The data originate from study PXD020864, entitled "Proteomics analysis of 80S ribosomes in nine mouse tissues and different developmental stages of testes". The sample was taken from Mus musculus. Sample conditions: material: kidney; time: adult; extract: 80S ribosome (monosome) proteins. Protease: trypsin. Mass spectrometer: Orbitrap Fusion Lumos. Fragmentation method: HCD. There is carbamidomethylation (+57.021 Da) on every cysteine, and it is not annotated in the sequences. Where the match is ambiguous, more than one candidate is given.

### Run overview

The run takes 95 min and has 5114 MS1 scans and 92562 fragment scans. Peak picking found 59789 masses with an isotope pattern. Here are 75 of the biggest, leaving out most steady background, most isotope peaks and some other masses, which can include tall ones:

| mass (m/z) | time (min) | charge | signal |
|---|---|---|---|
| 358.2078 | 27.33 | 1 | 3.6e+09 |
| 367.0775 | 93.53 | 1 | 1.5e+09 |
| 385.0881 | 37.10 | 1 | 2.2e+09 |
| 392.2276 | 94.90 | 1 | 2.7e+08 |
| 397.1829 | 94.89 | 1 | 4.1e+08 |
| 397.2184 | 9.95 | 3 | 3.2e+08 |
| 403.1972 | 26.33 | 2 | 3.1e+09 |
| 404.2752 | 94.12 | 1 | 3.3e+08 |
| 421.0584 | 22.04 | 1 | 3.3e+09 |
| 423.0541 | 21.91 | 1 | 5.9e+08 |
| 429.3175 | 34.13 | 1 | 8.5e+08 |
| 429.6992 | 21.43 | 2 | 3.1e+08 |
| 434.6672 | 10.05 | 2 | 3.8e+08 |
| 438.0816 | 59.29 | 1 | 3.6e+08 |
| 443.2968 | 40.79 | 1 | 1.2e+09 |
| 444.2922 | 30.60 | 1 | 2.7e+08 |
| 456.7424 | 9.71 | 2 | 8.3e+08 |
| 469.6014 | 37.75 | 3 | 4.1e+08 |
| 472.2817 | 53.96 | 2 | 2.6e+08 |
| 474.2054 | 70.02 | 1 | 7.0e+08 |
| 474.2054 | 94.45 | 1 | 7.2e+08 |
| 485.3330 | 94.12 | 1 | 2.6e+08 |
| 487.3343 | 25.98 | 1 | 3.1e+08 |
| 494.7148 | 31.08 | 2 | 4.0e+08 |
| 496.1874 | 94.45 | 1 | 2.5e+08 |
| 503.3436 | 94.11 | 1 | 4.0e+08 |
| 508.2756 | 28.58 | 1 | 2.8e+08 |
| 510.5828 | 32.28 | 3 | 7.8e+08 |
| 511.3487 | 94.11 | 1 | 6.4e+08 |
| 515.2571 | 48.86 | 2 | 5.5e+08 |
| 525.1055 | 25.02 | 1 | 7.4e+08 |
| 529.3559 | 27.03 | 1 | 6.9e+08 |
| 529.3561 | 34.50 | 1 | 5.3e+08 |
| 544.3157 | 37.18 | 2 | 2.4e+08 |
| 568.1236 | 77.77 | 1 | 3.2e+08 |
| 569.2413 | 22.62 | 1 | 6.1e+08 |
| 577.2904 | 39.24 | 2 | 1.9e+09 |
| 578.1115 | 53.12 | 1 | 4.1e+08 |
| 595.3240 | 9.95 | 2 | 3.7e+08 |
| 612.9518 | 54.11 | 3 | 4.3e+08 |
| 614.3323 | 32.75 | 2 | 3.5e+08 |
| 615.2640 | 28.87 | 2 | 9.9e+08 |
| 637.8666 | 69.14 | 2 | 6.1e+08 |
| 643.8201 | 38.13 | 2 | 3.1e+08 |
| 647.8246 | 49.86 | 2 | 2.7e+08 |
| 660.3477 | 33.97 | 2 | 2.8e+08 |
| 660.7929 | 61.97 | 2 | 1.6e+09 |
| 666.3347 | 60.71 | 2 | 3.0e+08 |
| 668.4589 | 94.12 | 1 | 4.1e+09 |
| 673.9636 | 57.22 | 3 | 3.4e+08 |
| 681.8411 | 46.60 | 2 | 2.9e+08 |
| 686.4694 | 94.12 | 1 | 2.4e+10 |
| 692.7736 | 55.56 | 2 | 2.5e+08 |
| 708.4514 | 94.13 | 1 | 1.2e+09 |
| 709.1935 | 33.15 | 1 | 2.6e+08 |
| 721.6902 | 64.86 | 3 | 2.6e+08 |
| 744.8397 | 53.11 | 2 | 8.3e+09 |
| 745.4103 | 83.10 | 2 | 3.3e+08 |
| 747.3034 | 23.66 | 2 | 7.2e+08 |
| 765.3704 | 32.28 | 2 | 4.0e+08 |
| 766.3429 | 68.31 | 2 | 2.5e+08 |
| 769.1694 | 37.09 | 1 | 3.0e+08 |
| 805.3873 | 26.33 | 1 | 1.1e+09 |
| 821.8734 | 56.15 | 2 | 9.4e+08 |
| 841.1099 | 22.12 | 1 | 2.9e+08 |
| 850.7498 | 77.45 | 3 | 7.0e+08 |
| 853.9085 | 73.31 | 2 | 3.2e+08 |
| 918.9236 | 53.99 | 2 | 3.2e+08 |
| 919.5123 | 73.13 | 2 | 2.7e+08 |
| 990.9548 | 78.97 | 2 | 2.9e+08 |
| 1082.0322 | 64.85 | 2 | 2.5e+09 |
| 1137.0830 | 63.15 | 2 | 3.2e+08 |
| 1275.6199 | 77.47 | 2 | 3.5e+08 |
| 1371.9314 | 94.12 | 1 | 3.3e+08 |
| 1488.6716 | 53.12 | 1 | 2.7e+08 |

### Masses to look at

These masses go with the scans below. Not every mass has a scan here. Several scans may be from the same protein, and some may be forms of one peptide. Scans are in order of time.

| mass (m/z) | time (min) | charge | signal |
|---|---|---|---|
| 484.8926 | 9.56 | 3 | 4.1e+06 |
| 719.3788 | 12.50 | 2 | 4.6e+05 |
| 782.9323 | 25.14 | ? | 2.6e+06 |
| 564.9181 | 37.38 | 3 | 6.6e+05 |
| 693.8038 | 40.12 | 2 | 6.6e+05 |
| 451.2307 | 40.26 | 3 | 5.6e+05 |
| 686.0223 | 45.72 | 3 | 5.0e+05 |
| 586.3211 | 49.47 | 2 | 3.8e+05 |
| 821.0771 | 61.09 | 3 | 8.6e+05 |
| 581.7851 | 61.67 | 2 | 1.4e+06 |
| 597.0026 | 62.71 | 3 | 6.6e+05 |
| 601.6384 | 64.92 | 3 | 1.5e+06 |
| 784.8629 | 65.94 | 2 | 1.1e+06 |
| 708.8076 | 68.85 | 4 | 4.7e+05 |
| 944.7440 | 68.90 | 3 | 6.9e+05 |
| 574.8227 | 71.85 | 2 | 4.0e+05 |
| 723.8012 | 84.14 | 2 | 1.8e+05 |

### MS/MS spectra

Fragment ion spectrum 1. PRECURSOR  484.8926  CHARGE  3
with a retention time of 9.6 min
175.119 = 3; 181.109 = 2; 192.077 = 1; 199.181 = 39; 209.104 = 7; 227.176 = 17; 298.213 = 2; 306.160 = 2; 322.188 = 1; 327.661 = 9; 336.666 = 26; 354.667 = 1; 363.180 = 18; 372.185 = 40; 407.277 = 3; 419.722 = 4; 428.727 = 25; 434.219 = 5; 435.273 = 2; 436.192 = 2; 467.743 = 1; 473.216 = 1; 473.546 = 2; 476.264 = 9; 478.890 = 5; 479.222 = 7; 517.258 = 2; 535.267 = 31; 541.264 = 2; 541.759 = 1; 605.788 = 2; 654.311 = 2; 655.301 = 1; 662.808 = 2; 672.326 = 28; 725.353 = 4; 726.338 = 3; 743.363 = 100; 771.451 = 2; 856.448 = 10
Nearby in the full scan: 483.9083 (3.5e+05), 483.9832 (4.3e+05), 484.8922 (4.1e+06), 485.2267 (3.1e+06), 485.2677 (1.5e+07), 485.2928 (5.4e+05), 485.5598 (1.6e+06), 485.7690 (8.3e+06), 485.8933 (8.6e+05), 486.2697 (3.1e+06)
Top candidate: QNEFRDEACRK [90%]
From: Small ribosomal subunit protein mS37 (Chchd1, Q9CQA6)
Marked peaks:
478.89 → precursor-H2O(3+)
479.22 → precursor-NH3(3+)
517.26 → y4-NH3
541.26 → y8(2+)
605.79 → y9(2+)
662.81 → y10(2+)
Likely also present: IIAHTQMR (2+), giving y1 175.12, b2 227.18, b3 298.21, y2 306.16, y3 434.22, b4 435.27, y4 535.27, y5 672.33, y6 743.36, y7 856.45

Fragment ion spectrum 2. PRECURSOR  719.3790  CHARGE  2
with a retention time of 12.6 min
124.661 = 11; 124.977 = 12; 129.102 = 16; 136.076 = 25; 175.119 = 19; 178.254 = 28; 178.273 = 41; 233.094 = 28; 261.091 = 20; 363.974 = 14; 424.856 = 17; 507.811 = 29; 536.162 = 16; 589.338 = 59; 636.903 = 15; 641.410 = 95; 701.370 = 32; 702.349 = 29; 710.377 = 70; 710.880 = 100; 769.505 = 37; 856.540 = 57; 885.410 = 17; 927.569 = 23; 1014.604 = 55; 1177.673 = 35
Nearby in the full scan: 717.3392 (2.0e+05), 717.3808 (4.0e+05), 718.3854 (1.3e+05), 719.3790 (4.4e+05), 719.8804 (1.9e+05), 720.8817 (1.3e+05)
Top candidate: EMYSASKPLKGAR [99%]
From: Adenosylhomocysteinase (Ahcy, P50247)
Marked peaks:
136.08 → Y immonium
175.12 → y1
233.09 → a2
261.09 → b2
507.81 → y10(2+)
589.34 → y11(2+)
641.41 → y6
710.38 → precursor-H2O(2+)
710.88 → precursor-H2O(2+)+i
769.51 → y7
856.54 → y8
927.57 → y9
1014.60 → y10
1177.67 → y11

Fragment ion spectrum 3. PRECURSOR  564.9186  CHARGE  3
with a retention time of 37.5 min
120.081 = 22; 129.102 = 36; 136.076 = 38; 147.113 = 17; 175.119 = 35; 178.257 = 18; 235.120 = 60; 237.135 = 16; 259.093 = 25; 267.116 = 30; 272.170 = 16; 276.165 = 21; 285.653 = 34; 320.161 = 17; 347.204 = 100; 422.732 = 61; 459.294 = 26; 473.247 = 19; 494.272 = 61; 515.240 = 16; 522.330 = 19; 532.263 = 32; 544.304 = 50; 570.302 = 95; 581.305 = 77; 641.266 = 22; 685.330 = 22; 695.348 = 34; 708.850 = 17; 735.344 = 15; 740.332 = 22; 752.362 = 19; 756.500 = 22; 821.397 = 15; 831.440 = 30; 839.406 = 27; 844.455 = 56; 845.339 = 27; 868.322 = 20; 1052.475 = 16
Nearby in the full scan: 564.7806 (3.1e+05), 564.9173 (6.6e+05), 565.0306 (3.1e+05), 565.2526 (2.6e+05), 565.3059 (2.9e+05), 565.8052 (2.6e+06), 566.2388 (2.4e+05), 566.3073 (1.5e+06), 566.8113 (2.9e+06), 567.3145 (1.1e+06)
Top candidate: MYHGIQDYDPNSPR [90%]
From: Phytanoyl-CoA dioxygenase, peroxisomal (Phyh, O35386)
Marked peaks:
136.08 → Y immonium
175.12 → y1
267.12 → a2
272.17 → y2
285.65 → y5(2+)
473.25 → y4
570.30 → y5
685.33 → y6
Likely also present: HPGSFDVVHVKDANGNSFATR (4+), giving b2 235.12, y2 276.17, y3 347.20, y4 494.27, y5 581.31, b6 641.27, y6 695.35, b7 740.33, b8 839.41, y10 1052.48

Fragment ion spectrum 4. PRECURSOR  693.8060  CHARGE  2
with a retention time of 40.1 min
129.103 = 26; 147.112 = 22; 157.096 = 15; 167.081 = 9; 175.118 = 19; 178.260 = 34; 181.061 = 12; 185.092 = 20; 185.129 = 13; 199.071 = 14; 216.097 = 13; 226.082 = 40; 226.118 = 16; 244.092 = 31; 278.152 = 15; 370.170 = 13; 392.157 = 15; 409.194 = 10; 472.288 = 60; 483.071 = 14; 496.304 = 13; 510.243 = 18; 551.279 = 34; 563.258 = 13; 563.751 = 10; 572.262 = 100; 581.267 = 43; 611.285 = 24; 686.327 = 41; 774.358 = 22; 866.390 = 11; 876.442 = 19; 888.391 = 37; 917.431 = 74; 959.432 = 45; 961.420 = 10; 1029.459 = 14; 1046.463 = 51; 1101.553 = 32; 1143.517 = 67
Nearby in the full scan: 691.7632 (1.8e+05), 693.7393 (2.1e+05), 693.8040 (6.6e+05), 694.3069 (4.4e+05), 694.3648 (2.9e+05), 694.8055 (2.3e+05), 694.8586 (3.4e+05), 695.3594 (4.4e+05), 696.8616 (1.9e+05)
Top candidate: ENPSANYTTMMK [99%]
From: Sulfotransferase 1 family member D1 (Sult1d1, Q3UZZ6)
Marked peaks:
129.10 → y1-H2O
147.11 → y1
157.10 → int(PS-CO)
167.08 → int(PS-H2O)
185.09 → int(PS)
216.10 → a2
226.08 → b2-H2O
244.09 → b2
278.15 → y2
370.17 → int(NPSA)
409.19 → y3
510.24 → y4
563.26 → y10-H2O(2+)
563.75 → y10-NH3(2+)
572.26 → y10(2+)
611.29 → y5
774.36 → y6
888.39 → y7
959.43 → y8
1046.46 → y9
1143.52 → y10

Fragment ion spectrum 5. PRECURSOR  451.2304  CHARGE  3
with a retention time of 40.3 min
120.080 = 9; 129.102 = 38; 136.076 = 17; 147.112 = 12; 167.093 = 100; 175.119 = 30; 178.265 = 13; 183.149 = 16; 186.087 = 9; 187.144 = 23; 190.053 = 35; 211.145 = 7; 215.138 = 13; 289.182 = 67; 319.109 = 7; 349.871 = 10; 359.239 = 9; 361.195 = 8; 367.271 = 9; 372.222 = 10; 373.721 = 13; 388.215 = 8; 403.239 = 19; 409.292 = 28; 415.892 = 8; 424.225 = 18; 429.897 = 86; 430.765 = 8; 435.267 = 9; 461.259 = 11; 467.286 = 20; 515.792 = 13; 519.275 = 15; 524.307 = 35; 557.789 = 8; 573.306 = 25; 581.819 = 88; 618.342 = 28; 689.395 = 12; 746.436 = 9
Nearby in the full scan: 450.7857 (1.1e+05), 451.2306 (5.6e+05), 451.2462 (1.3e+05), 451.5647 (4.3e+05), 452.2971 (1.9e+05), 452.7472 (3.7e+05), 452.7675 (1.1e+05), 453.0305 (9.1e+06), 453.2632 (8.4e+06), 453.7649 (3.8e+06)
Top candidate: (ac)-M(ox)DNKLDVFRR [99%]
From: Sulfotransferase 1 family member D1 (Sult1d1, Q3UZZ6)
Marked peaks:
120.08 → F immonium
175.12 → y1
190.05 → b1
289.18 → y4(2+)
349.87 → y8(3+)
388.22 → y9(3+)
403.24 → y6(2+)
429.90 → precursor-CH4SO(3+)
461.26 → y3-NH3
467.29 → y7(2+)
515.79 → y8-NH3(2+)
524.31 → y8(2+)
573.31 → y9-NH3(2+)
581.82 → y9(2+)

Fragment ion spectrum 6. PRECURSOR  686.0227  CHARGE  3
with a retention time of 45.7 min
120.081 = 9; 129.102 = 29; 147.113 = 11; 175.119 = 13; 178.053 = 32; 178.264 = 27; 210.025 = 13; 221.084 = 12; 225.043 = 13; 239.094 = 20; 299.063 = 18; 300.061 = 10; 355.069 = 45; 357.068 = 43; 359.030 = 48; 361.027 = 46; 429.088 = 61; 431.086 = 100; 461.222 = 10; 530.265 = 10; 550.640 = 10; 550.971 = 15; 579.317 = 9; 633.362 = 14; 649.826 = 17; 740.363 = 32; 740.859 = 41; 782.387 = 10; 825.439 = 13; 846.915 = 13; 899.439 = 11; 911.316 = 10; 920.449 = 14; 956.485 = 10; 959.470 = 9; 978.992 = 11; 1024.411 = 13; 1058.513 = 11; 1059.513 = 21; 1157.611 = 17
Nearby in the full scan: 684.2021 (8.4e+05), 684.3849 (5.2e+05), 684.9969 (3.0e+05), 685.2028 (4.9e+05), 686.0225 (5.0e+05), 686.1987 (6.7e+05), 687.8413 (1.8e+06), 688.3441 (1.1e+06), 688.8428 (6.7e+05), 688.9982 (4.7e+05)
Top candidate: VSEARPSTMVVEHPEFLK [90%]
From: Gelsolin (Gsn, P13020)
Marked peaks:
120.08 → F immonium
129.10 → y1-H2O
147.11 → y1
633.36 → y5
959.47 → b9
978.99 → y17(2+)
1058.51 → b10
1157.61 → b11

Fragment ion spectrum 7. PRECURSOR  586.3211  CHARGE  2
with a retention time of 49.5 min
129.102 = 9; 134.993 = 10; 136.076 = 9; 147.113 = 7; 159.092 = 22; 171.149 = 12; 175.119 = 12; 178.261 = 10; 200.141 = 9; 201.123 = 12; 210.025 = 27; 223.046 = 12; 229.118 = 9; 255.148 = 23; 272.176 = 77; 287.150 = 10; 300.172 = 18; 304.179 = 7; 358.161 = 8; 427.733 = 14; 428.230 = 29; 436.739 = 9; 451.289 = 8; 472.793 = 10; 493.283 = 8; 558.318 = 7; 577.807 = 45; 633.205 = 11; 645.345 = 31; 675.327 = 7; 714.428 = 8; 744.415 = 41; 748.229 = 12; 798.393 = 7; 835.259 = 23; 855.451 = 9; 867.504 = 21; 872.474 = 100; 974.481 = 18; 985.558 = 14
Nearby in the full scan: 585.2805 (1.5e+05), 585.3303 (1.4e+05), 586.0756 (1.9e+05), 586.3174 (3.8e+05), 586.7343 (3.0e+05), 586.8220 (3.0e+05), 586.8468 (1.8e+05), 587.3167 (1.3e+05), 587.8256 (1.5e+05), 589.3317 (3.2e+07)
Top candidate: WIQVSHVFR [99%]
From: F-box only protein 50 (Nccrp1, G3X9C2)
Marked peaks:
159.09 → W immonium
175.12 → y1
272.18 → a2
300.17 → b2
304.18 → y2-H2O
427.73 → y7-H2O(2+)
428.23 → b3
436.74 → y7(2+)
493.28 → y8(2+)
558.32 → y4
577.81 → precursor-NH3(2+)
645.35 → y5
744.42 → y6
855.45 → y7-NH3
872.47 → y7
985.56 → y8

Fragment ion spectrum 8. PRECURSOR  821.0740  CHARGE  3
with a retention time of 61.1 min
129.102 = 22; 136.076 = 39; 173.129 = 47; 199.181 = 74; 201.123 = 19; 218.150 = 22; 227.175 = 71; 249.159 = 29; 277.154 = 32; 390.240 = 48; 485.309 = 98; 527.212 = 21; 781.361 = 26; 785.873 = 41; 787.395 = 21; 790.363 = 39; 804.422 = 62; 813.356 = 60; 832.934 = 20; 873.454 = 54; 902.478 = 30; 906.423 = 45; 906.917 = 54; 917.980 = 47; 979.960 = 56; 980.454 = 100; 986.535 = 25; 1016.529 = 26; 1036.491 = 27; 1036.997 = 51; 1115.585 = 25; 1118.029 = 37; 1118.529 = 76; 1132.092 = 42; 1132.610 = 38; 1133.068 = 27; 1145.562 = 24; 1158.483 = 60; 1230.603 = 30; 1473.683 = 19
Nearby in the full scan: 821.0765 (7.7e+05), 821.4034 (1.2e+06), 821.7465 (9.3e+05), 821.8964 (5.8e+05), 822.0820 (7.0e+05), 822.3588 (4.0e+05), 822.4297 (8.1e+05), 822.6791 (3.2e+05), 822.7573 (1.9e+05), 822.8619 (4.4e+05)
Top candidate: ILYLFYEDMKENPKCEIQK [90%]
From: Sulfotransferase 1 family member D1 (Sult1d1, Q3UZZ6)
Marked peaks:
129.10 → y1-H2O
136.08 → Y immonium
199.18 → a2
227.18 → b2
390.24 → b3
485.31 → b4-H2O
902.48 → y7
906.42 → y14(2+)
906.92 → y14(2+)+i
979.96 → y15(2+)
980.45 → y15(2+)+i
1016.53 → y8
1036.49 → y16(2+)
1037.00 → y16(2+)+i
1118.03 → y17(2+)
1118.53 → y17(2+)+i
1145.56 → y9

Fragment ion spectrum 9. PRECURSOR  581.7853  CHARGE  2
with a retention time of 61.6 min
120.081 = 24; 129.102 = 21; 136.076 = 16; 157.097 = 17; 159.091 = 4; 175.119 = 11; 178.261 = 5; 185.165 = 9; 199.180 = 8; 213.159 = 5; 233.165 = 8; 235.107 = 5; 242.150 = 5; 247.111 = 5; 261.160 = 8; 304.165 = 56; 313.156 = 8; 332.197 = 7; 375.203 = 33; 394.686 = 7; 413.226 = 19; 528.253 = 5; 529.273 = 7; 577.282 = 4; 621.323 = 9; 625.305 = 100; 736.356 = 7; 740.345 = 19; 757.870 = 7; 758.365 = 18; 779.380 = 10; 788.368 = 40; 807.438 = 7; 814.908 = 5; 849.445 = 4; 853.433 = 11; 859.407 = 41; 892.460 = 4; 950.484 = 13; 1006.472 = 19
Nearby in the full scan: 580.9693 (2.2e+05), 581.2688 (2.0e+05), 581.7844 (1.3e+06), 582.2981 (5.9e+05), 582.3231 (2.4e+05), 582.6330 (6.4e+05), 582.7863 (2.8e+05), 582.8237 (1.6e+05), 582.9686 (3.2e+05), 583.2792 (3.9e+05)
Top candidate: RDSIGVCAER [40%]
From: Cytokine receptor-like factor 3 (Crlf3, Q9Z2L7), if the peptide is right
Marked peaks:
175.12 → y1
304.17 → y2
375.20 → y3
394.69 → b7(2+)
529.27 → b5
788.37 → b7
859.41 → b8
1006.47 → y9

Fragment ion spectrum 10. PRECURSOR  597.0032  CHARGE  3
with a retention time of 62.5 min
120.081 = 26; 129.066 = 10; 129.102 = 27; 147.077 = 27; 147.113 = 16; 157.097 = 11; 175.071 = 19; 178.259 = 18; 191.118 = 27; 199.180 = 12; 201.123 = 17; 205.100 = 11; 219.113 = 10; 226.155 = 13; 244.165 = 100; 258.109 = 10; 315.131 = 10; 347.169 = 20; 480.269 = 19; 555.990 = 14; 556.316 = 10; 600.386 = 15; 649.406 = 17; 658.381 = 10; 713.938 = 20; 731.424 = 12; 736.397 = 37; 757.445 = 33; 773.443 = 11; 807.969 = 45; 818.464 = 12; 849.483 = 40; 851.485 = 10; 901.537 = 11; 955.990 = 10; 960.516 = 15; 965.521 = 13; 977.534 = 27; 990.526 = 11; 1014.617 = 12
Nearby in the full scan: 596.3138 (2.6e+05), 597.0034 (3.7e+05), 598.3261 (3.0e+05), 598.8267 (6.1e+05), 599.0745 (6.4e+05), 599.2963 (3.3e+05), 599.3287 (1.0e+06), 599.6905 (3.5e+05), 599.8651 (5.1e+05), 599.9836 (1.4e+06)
Top candidate: SSTSEGLLLKTDSLLPK [99%]
From: Large ribosomal subunit protein uL1m (Mrpl1, Q99N96)
Marked peaks:
129.10 → y1-H2O
147.08 → a2
147.11 → y1
175.07 → b2
201.12 → int(SL)
226.16 → y2-H2O
244.17 → y2
258.11 → b3-H2O
649.41 → y12(2+)
757.45 → y14(2+)
773.44 → y7
807.97 → y15(2+)
851.49 → y16(2+)
901.54 → y8
1014.62 → y9

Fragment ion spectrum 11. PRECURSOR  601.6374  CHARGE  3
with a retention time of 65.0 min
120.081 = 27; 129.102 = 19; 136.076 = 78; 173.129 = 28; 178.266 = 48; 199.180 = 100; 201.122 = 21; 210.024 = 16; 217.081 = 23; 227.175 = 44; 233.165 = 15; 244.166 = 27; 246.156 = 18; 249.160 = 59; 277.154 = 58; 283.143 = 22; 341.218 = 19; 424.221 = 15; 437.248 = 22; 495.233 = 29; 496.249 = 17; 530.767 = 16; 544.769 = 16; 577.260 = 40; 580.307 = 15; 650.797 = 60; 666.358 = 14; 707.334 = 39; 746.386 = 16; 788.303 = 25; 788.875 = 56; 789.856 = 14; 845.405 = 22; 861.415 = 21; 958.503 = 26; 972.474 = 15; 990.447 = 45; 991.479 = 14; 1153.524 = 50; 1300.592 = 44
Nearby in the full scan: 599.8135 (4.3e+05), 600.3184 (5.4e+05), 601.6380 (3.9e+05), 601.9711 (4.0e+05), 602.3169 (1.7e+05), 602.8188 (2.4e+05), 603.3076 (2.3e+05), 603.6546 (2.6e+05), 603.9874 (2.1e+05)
Relative to scan 8, this peptide measures about 658.31 Da lighter. Recurring here: scan 8's b2. Shifted by that mass, divided by the ion's charge: scan 8's y7 to 244.17 (y2 here), y14(2+) to 577.26 (y9(2+) here), y15(2+) to 650.80 (y10(2+) here), y16(2+) to 707.33 (y11(2+) here), y17(2+) to 788.88 (y12(2+) here).
Top candidate: ILYLFYEDMKENPK [99%]
From: Sulfotransferase 1 family member D1 (Sult1d1, Q3UZZ6)
Marked peaks:
120.08 → F immonium
129.10 → y1-H2O
136.08 → Y immonium
199.18 → a2
227.18 → b2
244.17 → y2
249.16 → int(LY-CO)
277.15 → int(LY)
424.22 → int(YLF)
577.26 → y9(2+)
650.80 → y10(2+)
707.33 → y11(2+)
746.39 → y6
788.88 → y12(2+)
845.41 → y13(2+)
861.42 → y7
990.45 → y8
1153.52 → y9
1300.59 → y10

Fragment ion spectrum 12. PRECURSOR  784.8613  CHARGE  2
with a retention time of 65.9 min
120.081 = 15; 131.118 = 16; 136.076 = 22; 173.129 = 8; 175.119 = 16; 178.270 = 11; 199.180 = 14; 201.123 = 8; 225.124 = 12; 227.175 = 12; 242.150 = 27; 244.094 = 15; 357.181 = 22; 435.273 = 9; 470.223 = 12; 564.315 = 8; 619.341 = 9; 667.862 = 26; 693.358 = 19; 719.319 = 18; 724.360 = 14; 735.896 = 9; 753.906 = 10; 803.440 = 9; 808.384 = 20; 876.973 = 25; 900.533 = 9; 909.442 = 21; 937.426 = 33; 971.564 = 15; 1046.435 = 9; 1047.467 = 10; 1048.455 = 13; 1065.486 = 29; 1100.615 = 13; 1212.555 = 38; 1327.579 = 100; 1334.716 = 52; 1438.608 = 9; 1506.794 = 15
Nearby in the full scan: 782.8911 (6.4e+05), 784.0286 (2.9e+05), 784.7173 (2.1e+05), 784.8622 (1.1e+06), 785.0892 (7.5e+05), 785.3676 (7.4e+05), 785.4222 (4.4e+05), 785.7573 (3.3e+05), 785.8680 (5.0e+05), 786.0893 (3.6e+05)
Top candidate: IQDFQEDEELFR [99%]
From: Phytanoyl-CoA dioxygenase, peroxisomal (Phyh, O35386)
Marked peaks:
120.08 → F immonium
175.12 → y1
225.12 → b2-NH3
242.15 → b2
244.09 → int(QD)
357.18 → b3
435.27 → y3
564.32 → y4
693.36 → y5
719.32 → y11-H2O(2+)
808.38 → y6
937.43 → y7
1047.47 → y8-H2O
1048.46 → y8-NH3
1065.49 → y8
1212.56 → y9
1327.58 → y10
1438.61 → y11-NH3
Likely also present: ISGETIFVTAPHEATAGIIGVNR (3+), giving b2 201.12, y9 900.53, y10 971.56, y11 1100.62, y13 1334.72, y15 1506.79

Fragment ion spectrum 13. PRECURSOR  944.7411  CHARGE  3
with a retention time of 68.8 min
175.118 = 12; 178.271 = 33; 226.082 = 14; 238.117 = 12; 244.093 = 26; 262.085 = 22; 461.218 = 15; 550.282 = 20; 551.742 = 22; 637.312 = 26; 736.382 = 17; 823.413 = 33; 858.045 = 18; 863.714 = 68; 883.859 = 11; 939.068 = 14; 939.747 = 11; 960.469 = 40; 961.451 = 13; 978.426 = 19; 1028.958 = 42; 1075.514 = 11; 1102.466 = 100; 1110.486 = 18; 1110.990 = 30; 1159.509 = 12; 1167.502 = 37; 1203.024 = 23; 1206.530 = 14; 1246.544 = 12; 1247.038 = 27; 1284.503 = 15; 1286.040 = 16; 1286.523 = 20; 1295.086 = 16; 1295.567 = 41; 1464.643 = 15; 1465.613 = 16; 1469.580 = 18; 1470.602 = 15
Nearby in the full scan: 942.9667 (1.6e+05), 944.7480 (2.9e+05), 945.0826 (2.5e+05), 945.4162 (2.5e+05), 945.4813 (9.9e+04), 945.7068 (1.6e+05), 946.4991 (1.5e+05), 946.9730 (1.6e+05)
Top candidate: ENPSANYTTMMKEEMDHSVSPFMR [99%]
From: Sulfotransferase 1 family member D1 (Sult1d1, Q3UZZ6)
Marked peaks:
175.12 → y1
226.08 → b2-H2O
244.09 → b2
550.28 → y4
637.31 → y5
736.38 → y6
823.41 → y7
863.71 → y22(3+)
939.07 → precursor-NH3(3+)
960.47 → y8
978.43 → b9
1028.96 → y17(2+)
1075.51 → y9
1110.49 → y18(2+)
1110.99 → y18(2+)+i
1167.50 → y19(2+)
1203.02 → y20(2+)
1206.53 → y10
1246.54 → y21(2+)
1247.04 → y21(2+)+i
1286.04 → y22-H2O(2+)
1295.09 → y22(2+)
1464.64 → y12

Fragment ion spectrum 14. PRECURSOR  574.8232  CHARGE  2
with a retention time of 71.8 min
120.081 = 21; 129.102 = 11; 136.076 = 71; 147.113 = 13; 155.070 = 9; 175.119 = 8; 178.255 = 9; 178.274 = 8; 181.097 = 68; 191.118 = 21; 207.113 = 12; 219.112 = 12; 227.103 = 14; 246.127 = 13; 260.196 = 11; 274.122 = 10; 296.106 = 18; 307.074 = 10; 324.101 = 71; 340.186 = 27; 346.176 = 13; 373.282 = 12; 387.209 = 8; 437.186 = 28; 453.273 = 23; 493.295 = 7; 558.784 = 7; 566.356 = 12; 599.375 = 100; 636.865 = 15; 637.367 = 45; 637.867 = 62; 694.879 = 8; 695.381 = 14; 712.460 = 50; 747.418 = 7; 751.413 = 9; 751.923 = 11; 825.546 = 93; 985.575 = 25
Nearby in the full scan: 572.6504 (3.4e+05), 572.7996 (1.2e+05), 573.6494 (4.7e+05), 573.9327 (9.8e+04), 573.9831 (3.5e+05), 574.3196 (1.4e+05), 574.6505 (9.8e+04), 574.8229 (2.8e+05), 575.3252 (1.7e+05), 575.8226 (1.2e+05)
Top candidate: YCLLPEILK [99%]
From: Phytanoyl-CoA dioxygenase, peroxisomal (Phyh, O35386)
Marked peaks:
129.10 → y1-H2O
136.08 → Y immonium
147.11 → y1
227.10 → int(PE)
246.13 → int(CL-CO)
260.20 → y2
274.12 → int(CL)
296.11 → a2
324.10 → b2
340.19 → int(LPE)
373.28 → y3
387.21 → int(CLL)
437.19 → b3
453.27 → int(LLPE)
493.30 → y8(2+)
599.38 → y5
712.46 → y6
825.55 → y7
985.58 → y8

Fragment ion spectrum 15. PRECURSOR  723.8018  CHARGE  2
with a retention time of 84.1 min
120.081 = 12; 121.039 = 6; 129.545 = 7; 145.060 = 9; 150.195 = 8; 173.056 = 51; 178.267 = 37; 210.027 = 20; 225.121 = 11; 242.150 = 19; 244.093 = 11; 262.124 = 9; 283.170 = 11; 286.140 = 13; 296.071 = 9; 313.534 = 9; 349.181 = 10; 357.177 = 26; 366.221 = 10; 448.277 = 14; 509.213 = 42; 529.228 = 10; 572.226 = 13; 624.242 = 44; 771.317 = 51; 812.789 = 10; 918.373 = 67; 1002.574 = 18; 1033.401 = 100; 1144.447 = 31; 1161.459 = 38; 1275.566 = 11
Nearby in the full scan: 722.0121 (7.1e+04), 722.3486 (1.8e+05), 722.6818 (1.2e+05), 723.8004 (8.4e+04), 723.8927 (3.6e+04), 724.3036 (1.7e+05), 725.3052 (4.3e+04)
Top candidate: (carb)-EIQDFFDCSSR [90%]
From: Small ribosomal subunit protein mS37 (Chchd1, Q9CQA6)
Marked peaks:
120.08 → F immonium
145.06 → a1
173.06 → b1
242.15 → int(IQ)
244.09 → int(QD)
286.14 → b2
349.18 → y3
357.18 → int(IQD)
509.21 → y4
529.23 → b4
572.23 → y9-H2O(2+)
624.24 → y5
771.32 → y6
918.37 → y7
1033.40 → y8
1144.45 → y9-NH3
1161.46 → y9

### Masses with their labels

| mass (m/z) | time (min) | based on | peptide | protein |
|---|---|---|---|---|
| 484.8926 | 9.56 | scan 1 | QNEFRDEACRK | Chchd1 |
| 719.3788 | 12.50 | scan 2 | EMYSASKPLKGAR | Ahcy |
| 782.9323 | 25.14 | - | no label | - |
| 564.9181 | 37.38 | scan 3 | MYHGIQDYDPNSPR | Phyh |
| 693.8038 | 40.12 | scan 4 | ENPSANYTTMMK | Sult1d1 |
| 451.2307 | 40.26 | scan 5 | (ac)-M(ox)DNKLDVFRR | Sult1d1 |
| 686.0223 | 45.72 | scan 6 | VSEARPSTMVVEHPEFLK | Gsn |
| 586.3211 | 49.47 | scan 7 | WIQVSHVFR | Nccrp1 |
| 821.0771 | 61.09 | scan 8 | ILYLFYEDMKENPKCEIQK | Sult1d1 |
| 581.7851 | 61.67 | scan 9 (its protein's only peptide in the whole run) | RDSIGVCAER (only a guess) | Crlf3, if the peptide is right (rests on one peptide) |
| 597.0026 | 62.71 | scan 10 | SSTSEGLLLKTDSLLPK | Mrpl1 |
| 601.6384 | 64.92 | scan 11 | ILYLFYEDMKENPK | Sult1d1 |
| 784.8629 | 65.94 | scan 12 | IQDFQEDEELFR | Phyh |
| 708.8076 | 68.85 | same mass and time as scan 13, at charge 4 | ENPSANYTTMMKEEMDHSVSPFMR | Sult1d1 |
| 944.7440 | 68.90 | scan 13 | ENPSANYTTMMKEEMDHSVSPFMR | Sult1d1 |
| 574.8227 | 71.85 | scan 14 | YCLLPEILK | Phyh |
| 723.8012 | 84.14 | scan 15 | (carb)-EIQDFFDCSSR | Chchd1 |

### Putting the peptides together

- Scans 1 and 15: 2 peptides of Small ribosomal subunit protein mS37 (Chchd1, Q9CQA6). These scans cover residues 58-79 of its 118 residues.
- Scans 3, 12 and 14: 3 peptides of Phytanoyl-CoA dioxygenase, peroxisomal (Phyh, O35386). These scans cover residues 121-141 and 232-245 of its 338 residues.
- Scans 4, 5, 8, 11 and 13: 5 peptides of Sulfotransferase 1 family member D1 (Sult1d1, Q3UZZ6). These scans cover residues 1-10, 188-206 and 234-257 of its 295 residues.